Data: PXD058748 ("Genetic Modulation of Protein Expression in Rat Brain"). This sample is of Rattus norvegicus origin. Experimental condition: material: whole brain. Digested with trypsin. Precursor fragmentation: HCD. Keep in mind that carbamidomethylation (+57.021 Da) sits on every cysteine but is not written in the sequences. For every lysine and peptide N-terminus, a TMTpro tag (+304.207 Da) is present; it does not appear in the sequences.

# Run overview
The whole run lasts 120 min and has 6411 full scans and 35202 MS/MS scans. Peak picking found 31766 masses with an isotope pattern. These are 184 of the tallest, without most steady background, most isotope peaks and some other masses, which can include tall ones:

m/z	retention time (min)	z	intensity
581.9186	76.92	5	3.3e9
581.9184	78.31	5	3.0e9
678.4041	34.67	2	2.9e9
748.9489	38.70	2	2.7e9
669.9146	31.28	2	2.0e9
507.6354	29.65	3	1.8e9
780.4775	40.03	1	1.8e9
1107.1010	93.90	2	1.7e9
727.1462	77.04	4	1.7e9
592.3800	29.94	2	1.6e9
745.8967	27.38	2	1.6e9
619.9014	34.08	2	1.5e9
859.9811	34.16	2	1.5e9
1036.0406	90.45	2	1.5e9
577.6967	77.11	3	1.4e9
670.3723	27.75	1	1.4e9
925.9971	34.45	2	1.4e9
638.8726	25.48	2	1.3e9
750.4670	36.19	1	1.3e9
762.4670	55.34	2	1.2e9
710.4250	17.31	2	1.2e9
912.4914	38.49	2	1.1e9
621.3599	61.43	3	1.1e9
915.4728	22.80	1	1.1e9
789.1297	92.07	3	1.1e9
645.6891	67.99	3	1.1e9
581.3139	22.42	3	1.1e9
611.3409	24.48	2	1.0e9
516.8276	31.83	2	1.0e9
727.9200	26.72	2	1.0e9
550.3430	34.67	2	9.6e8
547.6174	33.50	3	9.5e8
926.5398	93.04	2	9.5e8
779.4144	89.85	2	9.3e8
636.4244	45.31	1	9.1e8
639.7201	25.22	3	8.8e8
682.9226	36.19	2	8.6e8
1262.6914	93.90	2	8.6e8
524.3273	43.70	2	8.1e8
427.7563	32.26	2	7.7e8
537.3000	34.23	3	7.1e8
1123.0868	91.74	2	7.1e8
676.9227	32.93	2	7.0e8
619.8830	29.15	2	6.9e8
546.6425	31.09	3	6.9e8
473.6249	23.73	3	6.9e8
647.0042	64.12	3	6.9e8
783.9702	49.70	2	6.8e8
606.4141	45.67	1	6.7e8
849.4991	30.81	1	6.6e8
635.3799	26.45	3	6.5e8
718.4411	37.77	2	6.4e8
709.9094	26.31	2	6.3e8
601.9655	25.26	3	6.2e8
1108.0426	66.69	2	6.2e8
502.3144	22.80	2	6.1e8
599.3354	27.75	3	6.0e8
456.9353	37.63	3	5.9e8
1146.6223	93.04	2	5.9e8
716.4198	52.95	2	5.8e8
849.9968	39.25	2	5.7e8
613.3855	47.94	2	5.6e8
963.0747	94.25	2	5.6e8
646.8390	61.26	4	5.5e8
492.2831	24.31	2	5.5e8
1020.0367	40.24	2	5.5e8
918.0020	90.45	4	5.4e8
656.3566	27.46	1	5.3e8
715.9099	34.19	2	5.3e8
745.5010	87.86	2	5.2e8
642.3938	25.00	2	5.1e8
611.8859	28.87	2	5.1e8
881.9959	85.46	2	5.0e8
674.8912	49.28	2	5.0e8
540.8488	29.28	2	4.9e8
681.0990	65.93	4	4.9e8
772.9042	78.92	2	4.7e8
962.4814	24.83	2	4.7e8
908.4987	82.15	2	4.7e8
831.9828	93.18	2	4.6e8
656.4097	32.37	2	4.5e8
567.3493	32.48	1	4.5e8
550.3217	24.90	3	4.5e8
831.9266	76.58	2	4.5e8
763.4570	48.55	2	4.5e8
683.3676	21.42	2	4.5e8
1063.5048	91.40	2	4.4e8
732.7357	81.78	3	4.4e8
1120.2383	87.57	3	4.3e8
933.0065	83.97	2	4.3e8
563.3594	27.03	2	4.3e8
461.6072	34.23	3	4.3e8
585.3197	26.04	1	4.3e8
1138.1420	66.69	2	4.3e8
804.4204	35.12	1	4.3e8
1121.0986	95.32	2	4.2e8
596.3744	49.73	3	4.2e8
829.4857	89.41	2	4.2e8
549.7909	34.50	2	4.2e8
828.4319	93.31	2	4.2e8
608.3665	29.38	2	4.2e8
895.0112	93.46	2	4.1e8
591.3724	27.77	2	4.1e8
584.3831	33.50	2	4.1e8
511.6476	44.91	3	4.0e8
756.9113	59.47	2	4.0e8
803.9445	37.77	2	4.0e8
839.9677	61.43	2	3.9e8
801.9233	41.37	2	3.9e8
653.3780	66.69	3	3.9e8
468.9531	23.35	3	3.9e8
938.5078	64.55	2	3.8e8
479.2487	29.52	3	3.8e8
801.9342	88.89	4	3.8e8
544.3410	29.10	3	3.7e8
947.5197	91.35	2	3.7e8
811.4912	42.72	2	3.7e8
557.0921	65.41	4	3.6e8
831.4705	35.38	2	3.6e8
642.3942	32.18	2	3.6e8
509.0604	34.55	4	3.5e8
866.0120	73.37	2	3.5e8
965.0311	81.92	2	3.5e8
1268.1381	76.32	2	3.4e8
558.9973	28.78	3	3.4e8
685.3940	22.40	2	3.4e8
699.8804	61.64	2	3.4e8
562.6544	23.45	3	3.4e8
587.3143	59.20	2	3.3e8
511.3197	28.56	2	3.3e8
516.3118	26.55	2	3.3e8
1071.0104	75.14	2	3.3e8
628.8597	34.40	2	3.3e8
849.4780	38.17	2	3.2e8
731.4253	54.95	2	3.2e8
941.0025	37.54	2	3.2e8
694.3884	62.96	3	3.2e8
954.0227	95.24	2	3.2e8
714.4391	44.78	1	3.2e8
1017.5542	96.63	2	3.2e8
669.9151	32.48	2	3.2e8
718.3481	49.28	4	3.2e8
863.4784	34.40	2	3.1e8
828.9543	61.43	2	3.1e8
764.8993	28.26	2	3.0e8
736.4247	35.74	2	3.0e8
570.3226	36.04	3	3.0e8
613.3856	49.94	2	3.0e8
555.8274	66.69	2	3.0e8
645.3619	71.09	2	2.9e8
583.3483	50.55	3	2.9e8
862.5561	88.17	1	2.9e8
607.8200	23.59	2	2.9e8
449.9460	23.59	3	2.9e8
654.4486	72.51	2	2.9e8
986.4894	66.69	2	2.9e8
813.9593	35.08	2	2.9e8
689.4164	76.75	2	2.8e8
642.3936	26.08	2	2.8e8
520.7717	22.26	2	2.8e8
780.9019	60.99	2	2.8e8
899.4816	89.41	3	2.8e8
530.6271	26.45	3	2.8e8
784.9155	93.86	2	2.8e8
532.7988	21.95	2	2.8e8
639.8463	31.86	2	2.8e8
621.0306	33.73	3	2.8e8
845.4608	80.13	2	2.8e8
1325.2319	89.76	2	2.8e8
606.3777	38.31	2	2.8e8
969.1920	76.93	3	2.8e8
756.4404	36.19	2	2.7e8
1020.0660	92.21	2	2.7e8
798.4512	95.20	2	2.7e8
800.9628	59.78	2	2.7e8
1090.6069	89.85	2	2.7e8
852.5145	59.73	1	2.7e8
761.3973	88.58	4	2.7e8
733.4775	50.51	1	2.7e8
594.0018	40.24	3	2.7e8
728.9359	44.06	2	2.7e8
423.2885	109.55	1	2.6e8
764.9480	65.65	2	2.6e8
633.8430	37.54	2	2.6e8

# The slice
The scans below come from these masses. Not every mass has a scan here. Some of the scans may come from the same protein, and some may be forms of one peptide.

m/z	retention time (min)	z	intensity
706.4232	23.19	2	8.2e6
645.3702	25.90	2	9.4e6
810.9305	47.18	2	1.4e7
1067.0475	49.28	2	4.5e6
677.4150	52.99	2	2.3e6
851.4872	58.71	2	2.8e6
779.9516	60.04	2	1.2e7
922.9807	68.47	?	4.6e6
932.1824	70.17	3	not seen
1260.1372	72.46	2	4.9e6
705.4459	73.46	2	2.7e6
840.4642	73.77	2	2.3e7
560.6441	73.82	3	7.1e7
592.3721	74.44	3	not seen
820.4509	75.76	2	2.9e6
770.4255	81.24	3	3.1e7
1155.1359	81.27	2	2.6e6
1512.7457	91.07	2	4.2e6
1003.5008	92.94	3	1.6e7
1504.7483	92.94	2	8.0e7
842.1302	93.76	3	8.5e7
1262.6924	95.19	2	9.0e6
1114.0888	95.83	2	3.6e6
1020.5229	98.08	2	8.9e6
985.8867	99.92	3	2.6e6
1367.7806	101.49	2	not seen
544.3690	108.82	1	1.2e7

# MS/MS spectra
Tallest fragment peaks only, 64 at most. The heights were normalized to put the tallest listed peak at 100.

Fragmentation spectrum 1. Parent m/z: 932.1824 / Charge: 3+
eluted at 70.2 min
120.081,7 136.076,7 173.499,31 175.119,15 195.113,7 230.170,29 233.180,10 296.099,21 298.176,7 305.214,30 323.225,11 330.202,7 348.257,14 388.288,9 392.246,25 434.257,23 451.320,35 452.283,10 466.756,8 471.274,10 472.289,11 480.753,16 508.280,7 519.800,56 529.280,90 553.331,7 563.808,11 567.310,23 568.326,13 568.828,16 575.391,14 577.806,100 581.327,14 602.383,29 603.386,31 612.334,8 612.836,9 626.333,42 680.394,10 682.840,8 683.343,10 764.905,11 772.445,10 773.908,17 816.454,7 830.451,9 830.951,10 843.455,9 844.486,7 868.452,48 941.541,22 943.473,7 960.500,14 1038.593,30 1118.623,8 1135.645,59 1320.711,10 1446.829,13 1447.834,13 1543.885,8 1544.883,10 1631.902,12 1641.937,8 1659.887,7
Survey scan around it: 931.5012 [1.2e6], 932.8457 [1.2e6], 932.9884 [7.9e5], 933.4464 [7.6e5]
Peptide call: NRPCQPPPPPTLPPPSLATPLSR
ID confidence: 99%
Protein: F-box/LRR-repeat protein 16 (Fbxl16, Q5MJ12)
Fragment annotation: 577.81: b7++, 529.28: b6++, 1135.65: y11, 519.80: y10++, 626.33: b8++, 1038.59: y10, 305.21: whole tag, 567.31: internal PPSLAT, 941.54: y9, 773.91: b11++, 568.83: y11++ M+1, 480.75: b5++, 175.12: y1, 960.50: b5, 1447.83: y14 M+1, 568.33: y11++, 1446.83: y14, 1631.90: a12, 764.91: b11-H2O++, 472.29: y4, 471.27: y9++, 830.95: b12++ M+1, 1544.88: y15 M+1, 772.45: y15++, 830.45: b12++, 1543.89: y15, 1118.62: y11-NH3, 1659.89: b12, 195.11: internal PP, 298.18: internal PSL, 844.49: y8, 943.47: b5-NH3

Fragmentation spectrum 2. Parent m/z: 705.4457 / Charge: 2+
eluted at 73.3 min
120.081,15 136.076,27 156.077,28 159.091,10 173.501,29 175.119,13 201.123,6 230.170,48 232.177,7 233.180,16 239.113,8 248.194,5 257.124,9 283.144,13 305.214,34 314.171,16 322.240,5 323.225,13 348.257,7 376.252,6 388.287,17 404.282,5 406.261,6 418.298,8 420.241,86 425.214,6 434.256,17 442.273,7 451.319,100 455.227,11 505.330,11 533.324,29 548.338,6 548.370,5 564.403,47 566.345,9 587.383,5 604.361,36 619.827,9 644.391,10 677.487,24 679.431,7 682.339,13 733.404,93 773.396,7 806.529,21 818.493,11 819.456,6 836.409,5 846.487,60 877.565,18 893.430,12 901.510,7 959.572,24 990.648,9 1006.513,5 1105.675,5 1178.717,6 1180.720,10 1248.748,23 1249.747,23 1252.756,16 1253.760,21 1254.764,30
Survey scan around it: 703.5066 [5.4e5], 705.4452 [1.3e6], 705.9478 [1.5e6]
Peptide call: DIAEIIK
ID confidence: 85%
Could also be: other (confidence 15%)
Protein: Laminin subunit gamma-1 (Lamc1, F1MAA7)
Fragment annotation: 451.32: y1, 733.40: b4, 420.24: b1, 846.49: b5, 564.40: y2, 604.36: b3, 305.21: whole tag, 533.32: b2, 959.57: b6, 677.49: y3, 806.53: y4, 877.57: y5, 314.17: internal IAE, 818.49: a5, 505.33: a2, 990.65: y6

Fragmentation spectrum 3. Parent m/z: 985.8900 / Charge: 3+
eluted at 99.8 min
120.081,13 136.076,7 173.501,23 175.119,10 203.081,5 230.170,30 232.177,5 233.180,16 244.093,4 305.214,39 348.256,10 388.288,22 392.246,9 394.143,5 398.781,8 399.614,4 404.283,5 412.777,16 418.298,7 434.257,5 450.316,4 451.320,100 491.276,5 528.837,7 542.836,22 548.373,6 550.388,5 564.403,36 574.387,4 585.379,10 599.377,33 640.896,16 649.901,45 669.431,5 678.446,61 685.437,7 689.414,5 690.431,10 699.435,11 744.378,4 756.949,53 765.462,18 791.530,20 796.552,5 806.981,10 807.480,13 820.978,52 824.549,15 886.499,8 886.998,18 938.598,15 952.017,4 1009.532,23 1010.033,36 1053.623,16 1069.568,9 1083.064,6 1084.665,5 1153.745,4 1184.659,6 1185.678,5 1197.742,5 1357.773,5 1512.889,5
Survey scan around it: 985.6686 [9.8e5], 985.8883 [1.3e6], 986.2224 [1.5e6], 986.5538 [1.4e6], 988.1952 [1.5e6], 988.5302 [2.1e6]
Peptide call: SKPYLTVDQMMDFINLK
ID confidence: 99%
Protein: 1-phosphatidylinositol 4,5-bisphosphate phosphodiesterase beta-1 (Plcb1, P10687)
Fragment annotation: 451.32: y1, 678.45: y3, 756.95: b8++, 820.98: b9++, 649.90: b6++, 305.21: whole tag, 564.40: y2, 1010.03: b12++ M+1, 599.38: b5++, 1009.53: b12++, 542.84: b4++, 791.53: y4, 640.90: b6-H2O++, 1053.62: y6, 412.78: b2++, 824.55: b2, 938.60: y5, 120.08: F immonium, 699.44: b7++, 690.43: b7-H2O++, 392.25: b1, 886.50: b10++, 136.08: Y immonium, 1184.66: y7, 1083.06: b13++, 1084.67: b4, 1512.89: b8, 394.14: internal MDF, 796.55: a2, 1197.74: b5, 952.02: b11++, 244.09: internal DQ

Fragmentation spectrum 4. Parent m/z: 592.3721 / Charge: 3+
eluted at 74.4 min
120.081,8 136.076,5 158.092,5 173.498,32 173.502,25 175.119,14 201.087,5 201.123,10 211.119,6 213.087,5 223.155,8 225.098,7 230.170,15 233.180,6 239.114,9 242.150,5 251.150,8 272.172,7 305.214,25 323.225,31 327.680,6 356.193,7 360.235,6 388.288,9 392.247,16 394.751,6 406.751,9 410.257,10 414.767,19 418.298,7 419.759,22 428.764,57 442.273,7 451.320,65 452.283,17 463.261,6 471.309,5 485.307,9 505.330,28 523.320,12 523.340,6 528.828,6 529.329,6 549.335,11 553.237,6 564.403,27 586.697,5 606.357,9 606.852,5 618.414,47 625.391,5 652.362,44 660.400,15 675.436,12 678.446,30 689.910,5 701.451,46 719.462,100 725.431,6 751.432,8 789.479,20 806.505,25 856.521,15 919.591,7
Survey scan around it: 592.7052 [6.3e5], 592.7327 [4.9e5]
Peptide call: ITVTLGAHNIK
ID confidence: 99%
Protein: Peptidase S1 domain-containing protein (LOC134482224, A0ABK0LDV1)
Fragment annotation: 719.46: b4, 451.32: y1, 618.41: b3, 701.45: b4-H2O, 678.45: y3, 564.40: y2, 305.21: whole tag, 549.34: b8++, 606.36: b9++, 418.30: b1, 529.33: y7++ M+1, 528.83: y7++, 242.15: internal LGA, 586.70: p-NH3+++

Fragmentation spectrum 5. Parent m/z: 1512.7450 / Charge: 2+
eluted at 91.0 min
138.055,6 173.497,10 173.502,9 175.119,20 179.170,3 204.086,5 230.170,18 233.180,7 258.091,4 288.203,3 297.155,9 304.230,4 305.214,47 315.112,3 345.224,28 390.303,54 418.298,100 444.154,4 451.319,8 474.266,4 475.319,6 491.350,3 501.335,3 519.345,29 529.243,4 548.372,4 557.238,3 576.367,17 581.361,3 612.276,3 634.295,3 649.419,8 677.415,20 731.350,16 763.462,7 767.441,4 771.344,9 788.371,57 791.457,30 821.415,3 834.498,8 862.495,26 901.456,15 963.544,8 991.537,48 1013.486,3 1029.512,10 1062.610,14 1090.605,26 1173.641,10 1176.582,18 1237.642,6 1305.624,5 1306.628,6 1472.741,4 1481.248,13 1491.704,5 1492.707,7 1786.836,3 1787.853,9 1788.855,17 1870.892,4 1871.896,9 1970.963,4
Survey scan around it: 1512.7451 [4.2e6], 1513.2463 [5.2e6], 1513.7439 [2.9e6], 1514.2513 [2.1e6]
Peptide call: ITGTNAEVM(+15.99)PAQWEFQIGPCEGIR
ID confidence: 99%
Protein: Glutamine synthetase (Glul, P09606)
Fragment annotation: 418.30: b1, 788.37: y7, 390.30: a1, 991.54: b7, 305.21: whole tag, 791.46: b5, 519.35: b2, 345.22: y3, 862.50: b6, 1090.61: b8, 175.12: y1, 677.42: b4, 1176.58: y10, 576.37: b3, 1788.86: y15 M+1, 731.35: y6, 901.46: y8, 1062.61: a8, 1029.51: y9, 1173.64: b9-CH4SO, 297.16: internal PAQ, 771.34: y7-NH3, 1787.85: y15, 963.54: a7, 649.42: a4, 834.50: a6, 763.46: a5, 1492.71: y12 M+1, 1237.64: b9, 1306.63: y11 M+1, 1491.70: y12, 1305.62: y11, 444.15: internal GPCE, 548.37: a3, 1870.89: y16-CH4SO, 258.09: internal PC, 474.27: y4, 315.11: internal GPC, 612.28: internal PAQWE, 501.34: b2-H2O, 634.30: y5, 288.20: y2, 491.35: a2, 557.24: internal PCEGI

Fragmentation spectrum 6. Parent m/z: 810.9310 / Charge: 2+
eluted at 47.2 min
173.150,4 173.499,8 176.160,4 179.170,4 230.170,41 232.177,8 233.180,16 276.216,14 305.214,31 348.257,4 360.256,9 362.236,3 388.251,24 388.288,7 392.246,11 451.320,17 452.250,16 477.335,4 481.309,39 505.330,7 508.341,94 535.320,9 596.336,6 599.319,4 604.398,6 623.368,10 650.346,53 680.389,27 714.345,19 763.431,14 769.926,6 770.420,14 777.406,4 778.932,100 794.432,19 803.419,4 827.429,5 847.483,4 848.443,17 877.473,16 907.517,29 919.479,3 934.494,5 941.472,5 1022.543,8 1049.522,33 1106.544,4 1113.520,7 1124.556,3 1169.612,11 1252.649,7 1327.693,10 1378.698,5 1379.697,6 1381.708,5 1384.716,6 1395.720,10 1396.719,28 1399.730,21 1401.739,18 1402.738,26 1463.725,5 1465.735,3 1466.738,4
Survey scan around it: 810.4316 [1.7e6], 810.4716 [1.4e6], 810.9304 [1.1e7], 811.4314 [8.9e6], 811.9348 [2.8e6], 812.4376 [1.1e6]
Peptide call: M(+15.99)FDLNGDGK
ID confidence: 99%
Protein: Calretinin (Calb2, P47728)
Fragment annotation: 778.93: p-CH4SO++, 508.34: y2, 650.35: b3-CH4SO, 1049.52: b7-CH4SO, 305.21: whole tag, 907.52: y6, 680.39: y4, 714.35: b3, 794.43: y5, 451.32: y1, 877.47: b5-CH4SO, 452.25: b1, 763.43: b4-CH4SO, 1169.61: y8, 623.37: y3, 535.32: b2-CH4SO, 1022.54: y7, 1113.52: b7, 941.47: b5, 934.49: b6-CH4SO, 827.43: b4, 1106.54: b8-CH4SO, 777.41: y5-NH3, 599.32: b2

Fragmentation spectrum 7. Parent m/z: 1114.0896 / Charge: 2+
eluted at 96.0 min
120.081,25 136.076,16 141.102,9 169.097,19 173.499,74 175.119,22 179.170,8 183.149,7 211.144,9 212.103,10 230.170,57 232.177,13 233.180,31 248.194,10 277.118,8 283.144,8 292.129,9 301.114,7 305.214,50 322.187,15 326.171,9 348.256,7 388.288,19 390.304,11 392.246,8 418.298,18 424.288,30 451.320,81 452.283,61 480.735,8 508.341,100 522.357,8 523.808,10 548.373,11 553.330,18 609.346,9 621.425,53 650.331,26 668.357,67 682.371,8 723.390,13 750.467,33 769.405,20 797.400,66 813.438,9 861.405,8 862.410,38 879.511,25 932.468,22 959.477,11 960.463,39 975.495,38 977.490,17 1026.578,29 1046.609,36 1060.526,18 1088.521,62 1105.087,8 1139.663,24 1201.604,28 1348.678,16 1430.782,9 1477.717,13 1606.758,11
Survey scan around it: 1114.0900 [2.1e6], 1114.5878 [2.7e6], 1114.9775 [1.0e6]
Peptide call: FTDEYQLFEELGK
ID confidence: 99%
Protein: Calcium/calmodulin-dependent protein kinase type II subunit delta (Camk2d, P15791)
Fragment annotation: 508.34: y2, 451.32: y1, 668.36: b3, 797.40: b4, 1088.52: b6, 452.28: b1, 621.43: y3, 305.21: whole tag, 960.46: b5, 750.47: y4, 424.29: a1, 1026.58: y6, 1201.60: b7, 120.08: F immonium, 879.51: y5, 1139.66: y7, 932.47: a5, 769.41: a4, 553.33: b2, 1060.53: a6, 1348.68: b8, 136.08: Y immonium, 1477.72: b9, 1606.76: b10, 292.13: internal YQ, 1430.78: y9, 277.12: internal FE, 1105.09: p-H2O++

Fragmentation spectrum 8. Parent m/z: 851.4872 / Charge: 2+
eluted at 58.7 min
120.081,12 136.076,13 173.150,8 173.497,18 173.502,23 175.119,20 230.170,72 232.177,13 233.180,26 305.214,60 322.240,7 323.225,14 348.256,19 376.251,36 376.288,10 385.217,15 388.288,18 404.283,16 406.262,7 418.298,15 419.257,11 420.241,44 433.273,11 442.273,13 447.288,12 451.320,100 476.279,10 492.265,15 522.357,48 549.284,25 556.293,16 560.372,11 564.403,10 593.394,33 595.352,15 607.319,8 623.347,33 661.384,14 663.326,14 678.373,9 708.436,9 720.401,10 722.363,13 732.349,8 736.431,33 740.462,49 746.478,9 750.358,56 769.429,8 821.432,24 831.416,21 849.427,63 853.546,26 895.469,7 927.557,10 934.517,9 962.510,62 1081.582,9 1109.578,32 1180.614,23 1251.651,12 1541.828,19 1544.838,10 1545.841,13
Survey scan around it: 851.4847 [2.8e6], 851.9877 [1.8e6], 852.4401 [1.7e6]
Peptide call: DENSVIFAAK
ID confidence: 99%
Protein: SOS Ras/Rho guanine nucleotide exchange factor 2 (Sos2, A0ABK0M1M3)
Fragment annotation: 451.32: y1, 849.43: b5, 962.51: b6, 305.21: whole tag, 750.36: b4, 740.46: y4, 522.36: y2, 420.24: b1, 593.39: y3, 1109.58: b7, 853.55: y5, 549.28: b2, 821.43: a5, 1180.61: b8, 831.42: b5-H2O, 663.33: b3, 722.36: a4, 1251.65: b9, 120.08: F immonium, 934.52: a6, 1081.58: a7, 732.35: b4-H2O

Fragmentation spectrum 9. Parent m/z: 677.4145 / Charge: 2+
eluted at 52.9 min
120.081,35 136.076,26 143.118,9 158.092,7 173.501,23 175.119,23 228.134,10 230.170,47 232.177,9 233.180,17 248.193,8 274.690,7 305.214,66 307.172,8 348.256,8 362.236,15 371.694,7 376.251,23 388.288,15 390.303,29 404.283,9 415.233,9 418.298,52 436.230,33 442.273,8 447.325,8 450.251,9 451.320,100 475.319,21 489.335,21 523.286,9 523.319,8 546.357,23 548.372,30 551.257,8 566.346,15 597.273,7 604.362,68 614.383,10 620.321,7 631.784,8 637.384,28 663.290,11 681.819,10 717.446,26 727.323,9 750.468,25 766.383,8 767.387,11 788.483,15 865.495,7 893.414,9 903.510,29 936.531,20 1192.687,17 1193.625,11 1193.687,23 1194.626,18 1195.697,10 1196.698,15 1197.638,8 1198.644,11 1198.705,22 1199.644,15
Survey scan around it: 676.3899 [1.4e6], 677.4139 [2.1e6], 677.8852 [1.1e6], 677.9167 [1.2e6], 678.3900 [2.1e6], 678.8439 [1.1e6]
Peptide call: IADIADK
ID confidence: 99%
Protein: WD repeat-containing protein 7 (Wdr7, Q9ERH3) (or a close relative)
Fragment annotation: 451.32: y1, 604.36: b3, 305.21: whole tag, 418.30: b1, 903.51: b6, 390.30: a1, 637.38: y3, 717.45: b4, 750.47: y4, 489.34: b2, 936.53: y6, 566.35: y2, 788.48: b5, 865.50: y5

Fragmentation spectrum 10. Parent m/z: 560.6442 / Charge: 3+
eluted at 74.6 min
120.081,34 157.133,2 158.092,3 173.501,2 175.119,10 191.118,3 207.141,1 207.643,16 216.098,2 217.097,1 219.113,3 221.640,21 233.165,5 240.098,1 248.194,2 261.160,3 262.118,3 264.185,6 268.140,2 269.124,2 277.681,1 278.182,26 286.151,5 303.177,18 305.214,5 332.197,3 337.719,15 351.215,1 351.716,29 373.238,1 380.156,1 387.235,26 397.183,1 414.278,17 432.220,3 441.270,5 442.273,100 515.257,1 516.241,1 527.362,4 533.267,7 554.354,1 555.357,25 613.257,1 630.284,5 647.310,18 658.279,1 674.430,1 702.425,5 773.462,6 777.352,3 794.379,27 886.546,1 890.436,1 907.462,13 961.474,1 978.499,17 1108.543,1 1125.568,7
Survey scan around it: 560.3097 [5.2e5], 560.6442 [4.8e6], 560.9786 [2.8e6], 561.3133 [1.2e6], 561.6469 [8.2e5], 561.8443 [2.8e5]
Peptide call: HIFALFNTEQR
ID confidence: 99%
Protein: Dynamin-1 (Dnm1, P21575)
Fragment annotation: 442.27: b1, 120.08: F immonium, 351.72: b3++, 794.38: y6, 387.24: b4++, 278.18: b2++, 555.36: b2, 221.64: b1++, 303.18: y2, 647.31: y5, 978.50: y8, 414.28: a1, 907.46: y7, 175.12: y1, 1125.57: y9, 533.27: y4, 773.46: b4, 286.15: y2-NH3, 233.17: internal IF-CO, 305.21: whole tag, 630.28: y5-NH3, 702.43: b3, 527.36: a2, 261.16: internal IF, 219.11: internal FA, 777.35: y6-NH3, 432.22: y3, 191.12: internal FA-CO, 332.20: internal IFA, 262.12: internal FN, 158.09: y1-NH3, 216.10: internal NT, 890.44: y7-NH3, 886.55: b5, 961.47: y8-NH3, 516.24: y4-NH3, 1108.54: y9-NH3, 674.43: a3, 515.26: y4-H2O

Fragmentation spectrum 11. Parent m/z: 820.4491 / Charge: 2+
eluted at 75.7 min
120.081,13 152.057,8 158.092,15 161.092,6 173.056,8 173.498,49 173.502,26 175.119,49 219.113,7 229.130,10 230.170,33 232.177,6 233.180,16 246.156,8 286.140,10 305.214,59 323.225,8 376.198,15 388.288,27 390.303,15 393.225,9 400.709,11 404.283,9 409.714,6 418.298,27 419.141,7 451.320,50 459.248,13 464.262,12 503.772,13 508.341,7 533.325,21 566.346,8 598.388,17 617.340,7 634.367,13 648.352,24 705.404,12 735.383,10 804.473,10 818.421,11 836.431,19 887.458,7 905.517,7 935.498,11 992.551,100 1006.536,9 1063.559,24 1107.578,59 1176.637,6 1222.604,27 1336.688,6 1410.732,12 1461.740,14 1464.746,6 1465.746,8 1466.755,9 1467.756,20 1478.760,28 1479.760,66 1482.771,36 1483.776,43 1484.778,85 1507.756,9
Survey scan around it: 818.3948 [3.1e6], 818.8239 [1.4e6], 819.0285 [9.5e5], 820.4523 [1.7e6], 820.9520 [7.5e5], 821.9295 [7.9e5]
Peptide call: LDDSTVAGIAFAR
ID confidence: 99%
Protein: ARFGEF family member 3 (Arfgef3, A0A8I5ZMK5)
Fragment annotation: 992.55: y10, 1107.58: y11, 305.21: whole tag, 175.12: y1, 1222.60: y12, 418.30: b1, 1063.56: b8, 648.35: b3, 533.33: b2, 836.43: b5, 158.09: y1-NH3, 390.30: a1, 376.20: y3-NH3, 634.37: y6, 120.08: F immonium, 464.26: y4, 705.40: y7, 818.42: b5-H2O, 935.50: b6, 735.38: b4, 804.47: y8, 229.13: y2-NH3, 1006.54: b7, 393.23: y3, 246.16: y2, 905.52: y9, 617.34: y6-NH3, 219.11: internal AF, 419.14: internal DDST, 1176.64: b9

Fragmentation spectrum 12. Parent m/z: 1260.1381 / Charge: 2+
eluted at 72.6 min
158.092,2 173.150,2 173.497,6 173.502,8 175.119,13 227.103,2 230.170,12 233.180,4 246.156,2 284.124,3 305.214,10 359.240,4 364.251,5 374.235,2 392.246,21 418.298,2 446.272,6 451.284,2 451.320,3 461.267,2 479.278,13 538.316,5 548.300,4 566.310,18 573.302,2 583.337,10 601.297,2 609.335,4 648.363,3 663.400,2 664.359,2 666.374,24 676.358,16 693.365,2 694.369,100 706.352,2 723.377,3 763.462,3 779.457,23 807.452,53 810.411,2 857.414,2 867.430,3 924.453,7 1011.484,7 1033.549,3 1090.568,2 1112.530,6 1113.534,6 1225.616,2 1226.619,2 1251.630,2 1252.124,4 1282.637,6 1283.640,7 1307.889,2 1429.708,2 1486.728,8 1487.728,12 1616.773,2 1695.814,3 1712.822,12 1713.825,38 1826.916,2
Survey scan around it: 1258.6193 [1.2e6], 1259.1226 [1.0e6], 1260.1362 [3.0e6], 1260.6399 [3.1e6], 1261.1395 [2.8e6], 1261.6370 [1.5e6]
Peptide call: SSSQIPEGFGLTSGGSNYSLAR
ID confidence: 99%
Protein: WD repeat-containing protein 7 (Wdr7, Q9ERH3)
Fragment annotation: 694.37: b4, 807.45: b5, 666.37: a4, 779.46: a5, 392.25: b1, 566.31: b3, 676.36: b4-H2O, 175.12: y1, 479.28: b2, 1487.73: y15 M+1, 1712.82: y17, 305.21: whole tag, 1486.73: y15, 1011.48: y10, 924.45: y9, 1283.64: y13 M+1, 1282.64: y13, 1113.53: y11 M+1, 446.27: y4, 1112.53: y11, 538.32: a3, 364.25: a1, 1252.12: p-NH3++ M+1, 548.30: b3-H2O, 609.34: y5, 359.24: y3, 723.38: y6, 1033.55: b7, 284.12: internal PEG, 867.43: y8, 1251.63: p-NH3++, 1429.71: y14, 1090.57: b8, 1226.62: y12 M+1, 601.30: internal PEGFGL, 227.10: internal PE, 461.27: b2-H2O, 246.16: y2, 1225.62: y12, 451.28: a2, 158.09: y1-NH3, 706.35: y6-NH3, 810.41: y7

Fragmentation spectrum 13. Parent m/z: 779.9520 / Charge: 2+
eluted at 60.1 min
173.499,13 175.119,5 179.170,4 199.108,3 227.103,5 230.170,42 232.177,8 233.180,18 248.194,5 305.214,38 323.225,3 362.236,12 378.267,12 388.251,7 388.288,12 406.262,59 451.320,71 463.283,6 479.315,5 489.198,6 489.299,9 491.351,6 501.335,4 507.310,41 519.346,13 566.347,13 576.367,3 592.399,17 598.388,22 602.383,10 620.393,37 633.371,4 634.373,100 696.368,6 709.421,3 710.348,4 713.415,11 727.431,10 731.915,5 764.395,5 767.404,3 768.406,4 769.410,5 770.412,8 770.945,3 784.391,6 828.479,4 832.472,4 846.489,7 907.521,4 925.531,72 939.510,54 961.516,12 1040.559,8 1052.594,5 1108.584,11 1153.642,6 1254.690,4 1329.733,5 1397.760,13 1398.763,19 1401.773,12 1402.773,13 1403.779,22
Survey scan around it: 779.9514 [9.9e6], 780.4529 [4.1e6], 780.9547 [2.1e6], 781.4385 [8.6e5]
Peptide call: TTLPEFDK
ID confidence: 99%
Protein: Branched-chain-amino-acid aminotransferase, cytosolic (Bcat1, P54690)
Fragment annotation: 451.32: y1, 406.26: b1, 939.51: y5, 507.31: b2, 305.21: whole tag, 620.39: b3, 592.40: a3, 566.35: y2, 378.27: a1, 1108.58: b7, 713.42: y3, 602.38: b3-H2O, 489.30: b2-H2O, 846.49: b5, 1153.64: y7, 489.20: internal PEFD, 1052.59: y6, 479.32: a2, 828.48: b5-H2O, 770.95: p-H2O++

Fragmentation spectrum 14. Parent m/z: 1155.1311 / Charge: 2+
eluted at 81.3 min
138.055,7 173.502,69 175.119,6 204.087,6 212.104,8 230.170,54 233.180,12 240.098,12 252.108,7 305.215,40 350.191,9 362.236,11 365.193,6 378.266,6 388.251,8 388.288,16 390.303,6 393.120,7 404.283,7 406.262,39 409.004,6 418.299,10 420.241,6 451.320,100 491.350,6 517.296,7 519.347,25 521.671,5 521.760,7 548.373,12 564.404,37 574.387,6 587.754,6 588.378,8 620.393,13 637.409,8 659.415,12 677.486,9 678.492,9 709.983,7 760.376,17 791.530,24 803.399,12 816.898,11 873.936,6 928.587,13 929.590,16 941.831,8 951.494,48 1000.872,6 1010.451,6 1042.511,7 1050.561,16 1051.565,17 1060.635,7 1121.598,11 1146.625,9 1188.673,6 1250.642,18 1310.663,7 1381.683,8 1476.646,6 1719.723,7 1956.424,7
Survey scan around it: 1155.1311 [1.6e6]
Peptide call: TITSEDVAEMHNILK
ID confidence: 99%
Protein: Phosphatidylinositol 5-phosphate 4-kinase type-2 alpha (Pip4k2a, Q9R0I8)
Fragment annotation: 451.32: y1, 951.49: b6, 305.22: whole tag, 406.26: b1, 564.40: y2, 519.35: b2, 791.53: y4, 1250.64: b9, 1051.57: b7 M+1, 1050.56: b7, 929.59: y5 M+1, 928.59: y5, 620.39: b3, 1121.60: b8, 816.90: b12++, 677.49: y3, 1146.63: p-NH3++, 1381.68: b10, 252.11: internal HN, 378.27: a1, 1188.67: y7, 491.35: a2, 365.19: internal HNI

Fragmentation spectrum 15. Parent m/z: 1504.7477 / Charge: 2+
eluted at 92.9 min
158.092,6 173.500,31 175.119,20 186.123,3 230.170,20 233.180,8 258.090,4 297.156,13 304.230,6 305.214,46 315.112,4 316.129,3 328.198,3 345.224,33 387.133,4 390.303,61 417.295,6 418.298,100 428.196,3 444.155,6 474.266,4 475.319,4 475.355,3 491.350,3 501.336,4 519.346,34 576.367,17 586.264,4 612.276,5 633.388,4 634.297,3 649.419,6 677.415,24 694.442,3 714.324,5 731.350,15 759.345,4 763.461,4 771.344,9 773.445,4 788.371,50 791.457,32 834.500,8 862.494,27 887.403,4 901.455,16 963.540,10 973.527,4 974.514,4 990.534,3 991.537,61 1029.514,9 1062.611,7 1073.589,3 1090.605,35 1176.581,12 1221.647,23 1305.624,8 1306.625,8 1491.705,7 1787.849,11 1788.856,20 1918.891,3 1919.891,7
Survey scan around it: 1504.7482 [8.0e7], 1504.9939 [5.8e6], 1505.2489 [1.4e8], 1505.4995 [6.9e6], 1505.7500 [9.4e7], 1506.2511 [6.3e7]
Relative to scan 5, the neutral mass is about 15.99 Da lighter. The peaks in common include that scan's y6, y7, y8, y9, y10, y11, y12 and y15. Shifted by that mass: scan 5's b9 to 1221.65.
Peptide call: ITGTNAEVMPAQWEFQIGPCEGIR
ID confidence: 99%
Protein: Glutamine synthetase (Glul, P09606)
Fragment annotation: 418.30: b1, 991.54: b7, 390.30: a1, 788.37: y7, 305.21: whole tag, 1090.61: b8, 519.35: b2, 345.22: y3, 791.46: b5, 862.49: b6, 677.42: b4, 1221.65: b9, 1788.86: y15 M+1, 175.12: y1, 576.37: b3, 901.46: y8, 731.35: y6, 297.16: internal PAQ, 1176.58: y10, 1787.85: y15, 963.54: a7, 771.34: y7-NH3, 1029.51: y9, 1306.63: y11 M+1, 1305.62: y11, 834.50: a6, 1491.71: y12, 1919.89: y16 M+1, 1062.61: a8, 649.42: a4, 158.09: y1-NH3, 444.16: internal GPCE, 714.32: y6-NH3, 612.28: internal PAQWE, 258.09: internal PC, 474.27: y4, 973.53: b7-H2O, 501.34: b2-H2O, 763.46: a5, 759.35: internal PAQWEF, 387.13: internal PCE, 315.11: internal GPC, 974.51: b7-NH3, 773.45: b5-H2O, 1918.89: y16, 491.35: a2, 328.20: y3-NH3, 428.20: internal MPAQ, 316.13: internal WE, 634.30: y5

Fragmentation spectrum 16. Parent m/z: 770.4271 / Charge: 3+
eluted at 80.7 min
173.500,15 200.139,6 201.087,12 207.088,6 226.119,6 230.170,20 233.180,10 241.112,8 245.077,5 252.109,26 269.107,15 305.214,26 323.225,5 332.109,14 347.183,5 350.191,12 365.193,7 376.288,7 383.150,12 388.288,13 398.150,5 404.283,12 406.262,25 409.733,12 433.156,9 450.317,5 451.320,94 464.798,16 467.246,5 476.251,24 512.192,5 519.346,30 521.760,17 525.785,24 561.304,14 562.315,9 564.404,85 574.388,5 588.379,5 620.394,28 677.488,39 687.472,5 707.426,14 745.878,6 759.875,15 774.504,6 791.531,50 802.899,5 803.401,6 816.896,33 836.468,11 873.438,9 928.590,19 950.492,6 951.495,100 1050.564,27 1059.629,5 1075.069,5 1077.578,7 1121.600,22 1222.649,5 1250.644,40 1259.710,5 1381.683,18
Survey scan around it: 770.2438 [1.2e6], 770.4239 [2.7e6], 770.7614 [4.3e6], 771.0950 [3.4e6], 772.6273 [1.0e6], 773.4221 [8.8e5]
Same neutral mass as scan 14, in a different charge state. Shared peaks include that scan's b9, b10, b12++, y1, y2, y3, y4 and y5.
Peptide call: TITSEDVAEMHNILK
ID confidence: 99%
Protein: Phosphatidylinositol 5-phosphate 4-kinase type-2 alpha (Pip4k2a, Q9R0I8)
Fragment annotation: 951.50: b6, 451.32: y1, 564.40: y2, 791.53: y4, 1250.64: b9, 677.49: y3, 816.90: b12++, 519.35: b2, 620.39: b3, 1050.56: b7, 305.21: whole tag, 252.11: internal HN, 406.26: b1, 1121.60: b8, 928.59: y5, 1381.68: b10, 464.80: y5++, 759.88: b11++, 269.11: internal MH, 332.11: internal SED, 707.43: b4, 383.15: internal MHN, 201.09: internal AE, 836.47: b5, 433.16: internal TSED, 873.44: b13++, 241.11: internal MH-CO, 365.19: internal HNI, 774.50: y4-NH3, 1059.63: y6, 245.08: internal ED, 1222.65: a9, 1259.71: y8, 398.15: internal EMH, 512.19: internal EMHN

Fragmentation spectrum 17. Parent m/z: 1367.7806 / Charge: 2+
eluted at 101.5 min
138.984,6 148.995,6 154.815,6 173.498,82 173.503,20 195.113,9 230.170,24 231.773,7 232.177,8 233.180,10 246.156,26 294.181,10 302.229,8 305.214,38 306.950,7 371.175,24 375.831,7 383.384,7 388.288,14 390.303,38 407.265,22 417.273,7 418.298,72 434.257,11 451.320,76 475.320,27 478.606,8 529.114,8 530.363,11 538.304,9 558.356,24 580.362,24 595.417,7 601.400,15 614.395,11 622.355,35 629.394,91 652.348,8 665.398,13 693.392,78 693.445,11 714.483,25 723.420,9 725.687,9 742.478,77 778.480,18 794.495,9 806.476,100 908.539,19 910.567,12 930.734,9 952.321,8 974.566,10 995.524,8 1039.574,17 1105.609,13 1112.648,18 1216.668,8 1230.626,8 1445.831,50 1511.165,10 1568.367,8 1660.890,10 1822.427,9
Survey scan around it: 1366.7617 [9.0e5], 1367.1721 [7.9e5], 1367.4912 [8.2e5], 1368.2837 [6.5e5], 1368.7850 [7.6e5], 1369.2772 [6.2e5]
Peptide call: IGM(+15.99)AIPAMAIPPVIMNTLEK
ID confidence: 99%
Protein: Sideroflexin-3 (Sfxn3, Q9JHY2)
Fragment annotation: 806.48: b5, 629.39: b4-CH4SO, 693.39: b4, 742.48: b5-CH4SO, 451.32: y1, 418.30: b1, 1445.83: y10, 390.30: a1, 305.21: whole tag, 622.36: b3, 475.32: b2, 558.36: b3-CH4SO, 580.36: y2, 371.18: internal PAMA, 407.27: internal IPPV, 908.54: y5, 778.48: a5, 1112.65: b9-CH4SO, 1039.57: y6, 665.40: a4, 1105.61: b8, 910.57: b7-CH4SO, 693.45: y3, 974.57: b7, 294.18: internal PPV, 794.50: y4, 723.42: y10++, 538.30: internal PPVIM, 195.11: internal PP, 652.35: internal PPVIMN

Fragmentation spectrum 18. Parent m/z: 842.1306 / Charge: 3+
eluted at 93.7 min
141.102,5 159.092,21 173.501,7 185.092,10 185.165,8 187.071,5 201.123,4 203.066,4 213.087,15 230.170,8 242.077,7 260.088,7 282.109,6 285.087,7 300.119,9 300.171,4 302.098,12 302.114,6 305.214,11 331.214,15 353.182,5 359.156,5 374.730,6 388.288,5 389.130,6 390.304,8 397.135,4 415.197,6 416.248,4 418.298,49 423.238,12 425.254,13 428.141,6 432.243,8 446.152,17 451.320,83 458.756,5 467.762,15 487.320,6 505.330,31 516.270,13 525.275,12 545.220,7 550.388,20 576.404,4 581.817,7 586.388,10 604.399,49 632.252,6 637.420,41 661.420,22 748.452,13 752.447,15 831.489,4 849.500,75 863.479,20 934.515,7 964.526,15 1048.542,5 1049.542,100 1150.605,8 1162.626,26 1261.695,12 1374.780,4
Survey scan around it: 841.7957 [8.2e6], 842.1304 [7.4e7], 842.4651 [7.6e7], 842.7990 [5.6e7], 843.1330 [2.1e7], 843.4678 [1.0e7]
Peptide call: ISVGSDADLVIWDPDSVK
ID confidence: 99%
Protein: Dihydropyrimidinase-related protein 2 (Dpysl2, P47942)
Fragment annotation: 1049.54: b8, 451.32: y1, 849.50: y5, 604.40: b3, 418.30: b1, 637.42: y3, 505.33: b2, 1162.63: b9, 661.42: b4, 159.09: W immonium, 863.48: b6, 550.39: y2, 964.53: y6, 213.09: internal DP, 752.45: y4, 425.25: y5++, 748.45: b5, 1261.70: b10, 302.10: internal DAD, 305.21: whole tag, 185.09: internal DP-CO, 586.39: b3-H2O, 300.12: internal PDS, 390.30: a1, 1150.61: y7, 934.52: b7, 242.08: internal GSD-H2O, 260.09: internal GSD, 487.32: b2-H2O, 282.11: internal PDS-H2O, 302.11: internal WD, 415.20: internal IWD, 389.13: internal SDAD, 187.07: internal DA, 359.16: internal VGSD, 831.49: y5-H2O, 203.07: internal SD, 300.17: internal IW, 416.25: y5-H2O++, 576.40: a3, 1374.78: b11

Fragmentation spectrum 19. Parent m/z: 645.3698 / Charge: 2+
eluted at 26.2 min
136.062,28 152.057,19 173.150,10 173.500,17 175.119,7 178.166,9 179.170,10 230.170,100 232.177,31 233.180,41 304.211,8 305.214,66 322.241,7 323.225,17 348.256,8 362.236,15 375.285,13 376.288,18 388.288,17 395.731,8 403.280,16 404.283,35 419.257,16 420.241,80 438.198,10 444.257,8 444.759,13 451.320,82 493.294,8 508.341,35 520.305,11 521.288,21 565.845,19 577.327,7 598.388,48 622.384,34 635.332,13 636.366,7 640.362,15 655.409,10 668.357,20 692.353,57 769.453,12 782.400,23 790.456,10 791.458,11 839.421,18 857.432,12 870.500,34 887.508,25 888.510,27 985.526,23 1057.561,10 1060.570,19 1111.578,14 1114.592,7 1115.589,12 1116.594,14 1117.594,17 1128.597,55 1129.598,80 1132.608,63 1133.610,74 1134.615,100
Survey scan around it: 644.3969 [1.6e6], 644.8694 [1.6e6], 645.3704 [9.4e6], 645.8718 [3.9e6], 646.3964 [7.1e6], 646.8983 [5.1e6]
Peptide call: GGTGDFK
ID confidence: 99%
Protein: Branched-chain-amino-acid aminotransferase, cytosolic (Bcat1, P54690)
Fragment annotation: 451.32: y1, 305.21: whole tag, 692.35: b5, 598.39: y2, 839.42: b6, 419.26: b2, 362.24: b1, 520.31: b3, 577.33: b4, 636.37: p-H2O++

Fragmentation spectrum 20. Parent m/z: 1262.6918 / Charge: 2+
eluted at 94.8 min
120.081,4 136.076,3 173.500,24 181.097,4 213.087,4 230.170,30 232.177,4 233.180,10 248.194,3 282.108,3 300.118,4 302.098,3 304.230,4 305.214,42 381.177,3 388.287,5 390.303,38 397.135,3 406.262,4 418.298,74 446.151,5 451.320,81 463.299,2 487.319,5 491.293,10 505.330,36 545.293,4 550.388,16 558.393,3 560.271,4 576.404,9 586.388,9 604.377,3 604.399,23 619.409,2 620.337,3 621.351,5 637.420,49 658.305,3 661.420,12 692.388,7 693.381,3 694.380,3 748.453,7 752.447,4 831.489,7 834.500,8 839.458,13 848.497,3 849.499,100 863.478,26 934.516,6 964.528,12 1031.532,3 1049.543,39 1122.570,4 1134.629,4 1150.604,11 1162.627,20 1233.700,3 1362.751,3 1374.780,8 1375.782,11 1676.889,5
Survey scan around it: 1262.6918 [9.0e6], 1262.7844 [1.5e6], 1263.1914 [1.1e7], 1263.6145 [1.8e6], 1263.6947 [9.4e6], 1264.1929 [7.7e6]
Same neutral mass as scan 18, in a different charge state. The peaks in common include scan 18's b11, y1, y2, y3, y4, y5, y6 and y7.
Peptide call: ISVGSDADLVIWDPDSVK
ID confidence: 99%
Protein: Dihydropyrimidinase-related protein 2 (Dpysl2, P47942)
Fragment annotation: 849.50: y5, 451.32: y1, 418.30: b1, 637.42: y3, 305.21: whole tag, 1049.54: b8, 390.30: a1, 505.33: b2, 863.48: b6, 604.40: b3, 1162.63: b9, 550.39: y2, 964.53: y6, 661.42: b4, 1150.60: y7, 1375.78: b11 M+1, 586.39: b3-H2O, 576.40: a3, 1374.78: b11, 831.49: y5-H2O, 748.45: b5, 934.52: b7, 487.32: b2-H2O, 300.12: internal PDS, 213.09: internal DP, 1134.63: a9, 752.45: y4, 1031.53: b8-H2O, 302.10: internal DAD, 282.11: internal PDS-H2O, 1362.75: y9, 619.41: y3-H2O

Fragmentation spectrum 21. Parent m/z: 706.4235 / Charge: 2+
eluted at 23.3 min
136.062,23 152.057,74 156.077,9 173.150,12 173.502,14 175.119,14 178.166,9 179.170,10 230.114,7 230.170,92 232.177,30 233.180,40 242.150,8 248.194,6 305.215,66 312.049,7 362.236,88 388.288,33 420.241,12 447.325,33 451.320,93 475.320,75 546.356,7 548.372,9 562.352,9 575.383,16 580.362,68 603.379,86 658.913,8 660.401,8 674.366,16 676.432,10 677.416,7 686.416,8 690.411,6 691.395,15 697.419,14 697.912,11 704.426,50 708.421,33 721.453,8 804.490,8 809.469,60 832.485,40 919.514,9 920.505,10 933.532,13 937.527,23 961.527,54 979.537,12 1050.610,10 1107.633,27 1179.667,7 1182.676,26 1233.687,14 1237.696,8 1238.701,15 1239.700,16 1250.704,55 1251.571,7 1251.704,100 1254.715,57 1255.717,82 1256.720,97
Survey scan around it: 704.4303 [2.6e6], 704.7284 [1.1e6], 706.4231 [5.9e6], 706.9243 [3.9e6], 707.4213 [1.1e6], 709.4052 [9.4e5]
Peptide call: GLQTQEK
ID confidence: 99%
Protein: LYR motif-containing protein 1 (Lyrm1, B2RYU8)
Fragment annotation: 451.32: y1, 362.24: b1, 603.38: b3, 475.32: b2, 580.36: y2, 305.22: whole tag, 809.47: y4, 961.53: b6, 704.43: b4, 832.49: b5, 708.42: y3, 447.33: a2, 937.53: y5, 575.38: a3, 691.40: y3-NH3, 697.42: p-H2O++, 933.53: a6, 697.91: p-NH3++, 676.43: a4, 920.51: y5-NH3, 1050.61: y6, 919.51: y5-H2O, 562.35: y2-H2O, 242.15: internal LQ, 804.49: a5, 686.42: b4-H2O, 230.11: internal QT, 690.41: y3-H2O

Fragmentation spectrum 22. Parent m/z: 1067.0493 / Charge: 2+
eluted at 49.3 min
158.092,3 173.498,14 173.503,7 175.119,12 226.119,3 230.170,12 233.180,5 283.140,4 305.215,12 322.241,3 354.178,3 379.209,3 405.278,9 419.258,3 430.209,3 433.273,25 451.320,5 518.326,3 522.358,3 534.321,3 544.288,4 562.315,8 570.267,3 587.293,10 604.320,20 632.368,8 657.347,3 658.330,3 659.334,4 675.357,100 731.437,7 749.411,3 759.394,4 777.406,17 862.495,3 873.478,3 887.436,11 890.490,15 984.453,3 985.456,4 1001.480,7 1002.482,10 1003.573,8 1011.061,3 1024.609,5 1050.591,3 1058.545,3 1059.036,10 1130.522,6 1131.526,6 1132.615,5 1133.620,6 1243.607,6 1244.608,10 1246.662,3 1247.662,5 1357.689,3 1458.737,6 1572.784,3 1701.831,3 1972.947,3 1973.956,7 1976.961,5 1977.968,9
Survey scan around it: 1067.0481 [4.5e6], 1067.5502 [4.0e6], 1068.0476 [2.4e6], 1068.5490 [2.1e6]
Peptide call: QENTIIENPDAPQGFR
ID confidence: 99%
Protein: ARFGEF family member 3 (Arfgef3, A0A8I5ZMK5)
Fragment annotation: 675.36: y6, 433.27: b1, 604.32: y5, 777.41: b4, 890.49: b5, 305.22: whole tag, 175.12: y1, 887.44: y8, 587.29: y5-NH3, 405.28: a1, 562.32: b2, 1003.57: b6, 1001.48: y9, 1458.74: b10, 1131.53: y10 M+1, 1133.62: b7 M+1, 1130.52: y10, 1243.61: y11, 1132.62: b7, 659.33: b3-NH3, 283.14: internal PQG, 759.39: b4-H2O, 862.50: a5, 658.33: y6-NH3, 379.21: y3, 226.12: internal PQ, 430.21: internal PQGF, 534.32: a2, 749.41: a4, 1246.66: b8, 354.18: internal APQG, 158.09: y1-NH3, 984.45: y9-NH3

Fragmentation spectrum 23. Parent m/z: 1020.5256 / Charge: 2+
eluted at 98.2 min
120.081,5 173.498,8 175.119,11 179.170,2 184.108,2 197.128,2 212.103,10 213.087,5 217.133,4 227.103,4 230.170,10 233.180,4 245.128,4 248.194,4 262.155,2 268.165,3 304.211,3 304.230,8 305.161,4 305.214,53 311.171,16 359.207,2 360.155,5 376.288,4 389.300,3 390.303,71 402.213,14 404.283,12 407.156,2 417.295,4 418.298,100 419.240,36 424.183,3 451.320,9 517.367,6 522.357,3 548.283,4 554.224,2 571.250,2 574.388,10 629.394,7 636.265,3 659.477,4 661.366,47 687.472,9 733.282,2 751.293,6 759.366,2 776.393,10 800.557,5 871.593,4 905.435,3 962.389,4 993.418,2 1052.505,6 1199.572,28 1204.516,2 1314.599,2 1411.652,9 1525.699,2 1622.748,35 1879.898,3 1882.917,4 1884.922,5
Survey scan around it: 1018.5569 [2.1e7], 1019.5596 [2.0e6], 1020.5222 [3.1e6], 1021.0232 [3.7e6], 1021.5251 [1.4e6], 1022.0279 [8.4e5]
Peptide call: IPNPDFFEDLEPFR
ID confidence: 99%
Protein: Calnexin (Canx, P35565)
Fragment annotation: 418.30: b1, 390.30: a1, 305.21: whole tag, 661.37: y5, 419.24: y3, 1622.75: y13, 1199.57: y9, 402.21: y3-NH3, 175.12: y1, 212.10: internal PN, 776.39: y6, 1411.65: y11, 629.39: b3, 751.29: internal PDFFED, 1052.51: y8, 360.16: internal PDF, 120.08: F immonium, 213.09: internal PD, 227.10: internal EP, 548.28: y4, 305.16: y2-NH3, 245.13: internal PF, 217.13: internal PF-CO, 636.27: internal PDFFE, 905.44: y7, 424.18: internal PNPD, 1314.60: y10, 1525.70: y12, 571.25: internal PNPDF, 759.37: y6-NH3, 184.11: internal PN-CO

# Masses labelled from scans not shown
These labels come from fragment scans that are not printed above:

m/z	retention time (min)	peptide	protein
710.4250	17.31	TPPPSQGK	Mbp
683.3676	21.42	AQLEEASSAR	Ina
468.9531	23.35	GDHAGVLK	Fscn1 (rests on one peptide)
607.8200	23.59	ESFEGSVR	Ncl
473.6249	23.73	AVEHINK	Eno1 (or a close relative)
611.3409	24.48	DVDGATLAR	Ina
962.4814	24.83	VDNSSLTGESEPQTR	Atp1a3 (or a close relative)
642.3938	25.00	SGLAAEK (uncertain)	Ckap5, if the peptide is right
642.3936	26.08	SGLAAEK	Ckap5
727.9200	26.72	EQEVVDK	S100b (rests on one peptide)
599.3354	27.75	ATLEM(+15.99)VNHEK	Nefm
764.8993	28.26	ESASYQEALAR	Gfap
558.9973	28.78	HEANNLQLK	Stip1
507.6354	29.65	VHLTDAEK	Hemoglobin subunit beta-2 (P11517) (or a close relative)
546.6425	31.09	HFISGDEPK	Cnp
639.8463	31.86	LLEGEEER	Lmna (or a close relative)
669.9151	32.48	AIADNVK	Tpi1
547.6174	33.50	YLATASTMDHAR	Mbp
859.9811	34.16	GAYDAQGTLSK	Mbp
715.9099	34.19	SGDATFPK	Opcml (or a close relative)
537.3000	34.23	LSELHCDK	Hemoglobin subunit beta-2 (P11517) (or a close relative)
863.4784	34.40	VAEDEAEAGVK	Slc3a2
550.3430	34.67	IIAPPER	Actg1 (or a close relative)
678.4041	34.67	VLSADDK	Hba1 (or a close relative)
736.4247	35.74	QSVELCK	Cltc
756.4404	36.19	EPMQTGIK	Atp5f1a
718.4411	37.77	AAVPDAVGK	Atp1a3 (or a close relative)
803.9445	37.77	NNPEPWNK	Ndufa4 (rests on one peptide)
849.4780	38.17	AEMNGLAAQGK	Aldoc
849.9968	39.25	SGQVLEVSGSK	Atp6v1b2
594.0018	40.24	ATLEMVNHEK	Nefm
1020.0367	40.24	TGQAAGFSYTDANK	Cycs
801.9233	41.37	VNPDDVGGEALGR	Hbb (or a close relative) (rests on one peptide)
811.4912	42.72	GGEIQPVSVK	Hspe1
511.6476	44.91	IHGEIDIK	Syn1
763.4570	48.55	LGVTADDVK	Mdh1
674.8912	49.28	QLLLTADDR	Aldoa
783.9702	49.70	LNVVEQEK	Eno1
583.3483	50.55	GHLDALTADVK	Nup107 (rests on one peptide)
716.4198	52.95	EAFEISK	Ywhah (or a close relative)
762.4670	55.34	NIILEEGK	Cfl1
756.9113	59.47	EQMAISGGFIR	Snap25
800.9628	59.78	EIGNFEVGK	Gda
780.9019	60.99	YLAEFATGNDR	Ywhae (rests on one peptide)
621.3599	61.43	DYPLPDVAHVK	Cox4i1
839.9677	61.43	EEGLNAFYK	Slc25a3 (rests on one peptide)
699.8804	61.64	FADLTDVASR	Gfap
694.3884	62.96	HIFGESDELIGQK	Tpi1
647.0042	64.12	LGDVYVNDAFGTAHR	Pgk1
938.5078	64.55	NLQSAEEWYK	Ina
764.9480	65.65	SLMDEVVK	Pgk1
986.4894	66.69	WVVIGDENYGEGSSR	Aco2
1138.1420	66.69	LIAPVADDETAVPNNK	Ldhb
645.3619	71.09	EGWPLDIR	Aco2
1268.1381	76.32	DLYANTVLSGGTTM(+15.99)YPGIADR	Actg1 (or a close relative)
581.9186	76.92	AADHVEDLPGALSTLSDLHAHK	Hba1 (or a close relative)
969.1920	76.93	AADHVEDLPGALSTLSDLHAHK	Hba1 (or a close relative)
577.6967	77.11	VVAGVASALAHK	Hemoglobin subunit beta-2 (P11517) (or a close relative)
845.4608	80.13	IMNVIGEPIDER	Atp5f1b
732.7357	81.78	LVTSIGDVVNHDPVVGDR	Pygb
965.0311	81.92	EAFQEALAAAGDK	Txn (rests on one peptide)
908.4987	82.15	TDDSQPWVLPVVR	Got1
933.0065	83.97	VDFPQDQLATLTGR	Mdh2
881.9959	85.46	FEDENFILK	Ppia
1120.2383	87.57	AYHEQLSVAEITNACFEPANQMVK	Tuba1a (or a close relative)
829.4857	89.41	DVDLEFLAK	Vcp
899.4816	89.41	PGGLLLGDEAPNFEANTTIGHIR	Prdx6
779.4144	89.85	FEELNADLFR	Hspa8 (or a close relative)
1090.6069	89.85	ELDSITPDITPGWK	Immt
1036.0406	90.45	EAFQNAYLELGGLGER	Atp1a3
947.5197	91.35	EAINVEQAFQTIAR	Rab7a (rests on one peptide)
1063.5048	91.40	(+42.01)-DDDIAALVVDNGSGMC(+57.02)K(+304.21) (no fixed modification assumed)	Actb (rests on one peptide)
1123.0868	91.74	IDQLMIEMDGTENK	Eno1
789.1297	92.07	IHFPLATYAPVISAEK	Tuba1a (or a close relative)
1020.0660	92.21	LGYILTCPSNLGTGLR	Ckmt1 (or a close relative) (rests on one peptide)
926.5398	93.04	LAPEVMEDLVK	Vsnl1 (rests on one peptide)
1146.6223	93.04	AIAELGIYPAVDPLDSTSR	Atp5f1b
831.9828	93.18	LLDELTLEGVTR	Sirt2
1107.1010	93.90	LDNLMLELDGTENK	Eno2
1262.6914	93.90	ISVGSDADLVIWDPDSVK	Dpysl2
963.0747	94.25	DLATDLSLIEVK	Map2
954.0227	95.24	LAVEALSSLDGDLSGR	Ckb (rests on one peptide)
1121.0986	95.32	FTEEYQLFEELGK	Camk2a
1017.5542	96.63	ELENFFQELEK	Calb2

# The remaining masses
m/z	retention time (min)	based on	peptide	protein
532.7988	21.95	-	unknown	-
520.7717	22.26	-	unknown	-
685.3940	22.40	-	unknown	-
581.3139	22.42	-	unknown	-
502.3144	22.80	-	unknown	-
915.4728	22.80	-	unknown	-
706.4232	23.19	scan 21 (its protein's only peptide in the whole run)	GLQTQEK	Lyrm1 (rests on one peptide)
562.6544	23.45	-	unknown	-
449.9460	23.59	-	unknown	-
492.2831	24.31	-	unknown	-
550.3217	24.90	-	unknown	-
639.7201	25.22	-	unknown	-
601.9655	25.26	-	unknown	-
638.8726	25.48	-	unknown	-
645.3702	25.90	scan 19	GGTGDFK	Bcat1
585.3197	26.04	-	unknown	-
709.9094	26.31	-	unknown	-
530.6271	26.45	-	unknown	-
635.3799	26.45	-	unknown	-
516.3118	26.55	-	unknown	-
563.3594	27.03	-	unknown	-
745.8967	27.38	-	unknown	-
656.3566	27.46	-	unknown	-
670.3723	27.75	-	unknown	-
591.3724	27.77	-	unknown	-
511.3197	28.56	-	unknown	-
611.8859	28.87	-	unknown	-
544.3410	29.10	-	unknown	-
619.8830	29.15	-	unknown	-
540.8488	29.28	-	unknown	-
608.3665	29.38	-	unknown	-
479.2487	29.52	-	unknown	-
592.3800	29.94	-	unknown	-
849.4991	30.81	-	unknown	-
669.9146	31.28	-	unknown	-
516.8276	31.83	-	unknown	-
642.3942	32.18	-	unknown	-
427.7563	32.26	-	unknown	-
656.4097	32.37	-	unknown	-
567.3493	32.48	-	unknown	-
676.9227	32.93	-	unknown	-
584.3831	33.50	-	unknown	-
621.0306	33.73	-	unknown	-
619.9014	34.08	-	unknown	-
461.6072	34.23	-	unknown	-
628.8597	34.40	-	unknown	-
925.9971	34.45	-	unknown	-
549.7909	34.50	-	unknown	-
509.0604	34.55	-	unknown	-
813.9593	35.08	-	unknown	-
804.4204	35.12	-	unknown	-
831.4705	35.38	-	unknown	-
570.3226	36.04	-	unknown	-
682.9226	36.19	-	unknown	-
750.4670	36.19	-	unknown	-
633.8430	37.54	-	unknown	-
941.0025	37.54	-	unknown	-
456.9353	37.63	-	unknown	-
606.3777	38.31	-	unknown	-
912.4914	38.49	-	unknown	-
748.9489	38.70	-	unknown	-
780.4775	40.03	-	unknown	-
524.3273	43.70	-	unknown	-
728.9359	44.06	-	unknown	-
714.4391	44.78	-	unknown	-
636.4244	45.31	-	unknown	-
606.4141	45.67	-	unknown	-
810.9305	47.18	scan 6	M(+15.99)FDLNGDGK	Calb2
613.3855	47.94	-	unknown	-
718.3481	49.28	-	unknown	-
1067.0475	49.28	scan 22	QENTIIENPDAPQGFR	Arfgef3
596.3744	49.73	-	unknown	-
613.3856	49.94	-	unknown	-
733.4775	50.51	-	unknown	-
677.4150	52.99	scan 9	IADIADK	Wdr7 (or a close relative)
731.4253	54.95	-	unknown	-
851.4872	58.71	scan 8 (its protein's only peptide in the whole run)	DENSVIFAAK	Sos2 (rests on one peptide)
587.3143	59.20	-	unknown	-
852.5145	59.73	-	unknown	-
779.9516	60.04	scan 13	TTLPEFDK	Bcat1
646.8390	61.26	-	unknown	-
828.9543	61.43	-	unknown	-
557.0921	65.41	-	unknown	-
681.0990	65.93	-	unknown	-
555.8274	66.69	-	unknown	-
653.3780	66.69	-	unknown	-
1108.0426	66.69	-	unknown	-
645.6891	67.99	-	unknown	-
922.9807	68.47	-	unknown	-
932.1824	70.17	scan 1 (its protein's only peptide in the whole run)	NRPCQPPPPPTLPPPSLATPLSR	Fbxl16 (rests on one peptide)
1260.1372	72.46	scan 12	SSSQIPEGFGLTSGGSNYSLAR	Wdr7
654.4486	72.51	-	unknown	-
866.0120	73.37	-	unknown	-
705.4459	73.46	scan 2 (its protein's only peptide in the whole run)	DIAEIIK	Lamc1 (rests on one peptide)
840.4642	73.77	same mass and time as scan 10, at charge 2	HIFALFNTEQR	Dnm1
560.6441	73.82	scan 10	HIFALFNTEQR	Dnm1
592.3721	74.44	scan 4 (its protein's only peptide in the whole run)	ITVTLGAHNIK	Peptidase S1 domain-containing protein (A0ABK0LDV1) (rests on one peptide)
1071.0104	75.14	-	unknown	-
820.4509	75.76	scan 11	LDDSTVAGIAFAR	Arfgef3
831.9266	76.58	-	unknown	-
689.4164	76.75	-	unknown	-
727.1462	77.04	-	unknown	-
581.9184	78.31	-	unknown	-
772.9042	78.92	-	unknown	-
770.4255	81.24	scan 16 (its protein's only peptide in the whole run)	TITSEDVAEMHNILK	Pip4k2a (rests on one peptide)
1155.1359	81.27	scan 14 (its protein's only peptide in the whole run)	TITSEDVAEMHNILK	Pip4k2a (rests on one peptide)
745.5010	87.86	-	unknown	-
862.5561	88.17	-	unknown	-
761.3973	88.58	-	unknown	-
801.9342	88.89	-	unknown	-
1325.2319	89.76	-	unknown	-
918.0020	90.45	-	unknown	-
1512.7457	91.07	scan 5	ITGTNAEVM(+15.99)PAQWEFQIGPCEGIR	Glul
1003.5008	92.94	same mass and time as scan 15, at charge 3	ITGTNAEVMPAQWEFQIGPCEGIR	Glul
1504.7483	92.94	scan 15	ITGTNAEVMPAQWEFQIGPCEGIR	Glul
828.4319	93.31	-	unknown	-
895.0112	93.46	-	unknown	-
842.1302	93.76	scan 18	ISVGSDADLVIWDPDSVK	Dpysl2
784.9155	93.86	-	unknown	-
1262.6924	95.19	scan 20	ISVGSDADLVIWDPDSVK	Dpysl2
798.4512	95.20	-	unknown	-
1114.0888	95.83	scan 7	FTDEYQLFEELGK	Camk2d
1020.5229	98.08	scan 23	IPNPDFFEDLEPFR	Canx
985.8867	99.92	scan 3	SKPYLTVDQMMDFINLK	Plcb1
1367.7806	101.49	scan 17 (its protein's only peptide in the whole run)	IGM(+15.99)AIPAMAIPPVIMNTLEK	Sfxn3 (rests on one peptide)
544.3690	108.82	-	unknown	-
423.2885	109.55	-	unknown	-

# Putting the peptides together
- Scans 9 and 12: 2 peptides of WD repeat-containing protein 7 (Wdr7, Q9ERH3). These scans cover residues 358-364 and 1150-1171 of its 1488 residues. 1 of the peptides could also come from a close relative.
- Scans 11 and 22: 2 peptides of ARFGEF family member 3 (Arfgef3, A0A8I5ZMK5). These scans cover residues 178-193 and 846-858 of its 2171 residues.
- Scans 13 and 19: 2 peptides of Branched-chain-amino-acid aminotransferase, cytosolic (Bcat1, P54690). These scans cover residues 152-159 and 241-247 of its 411 residues.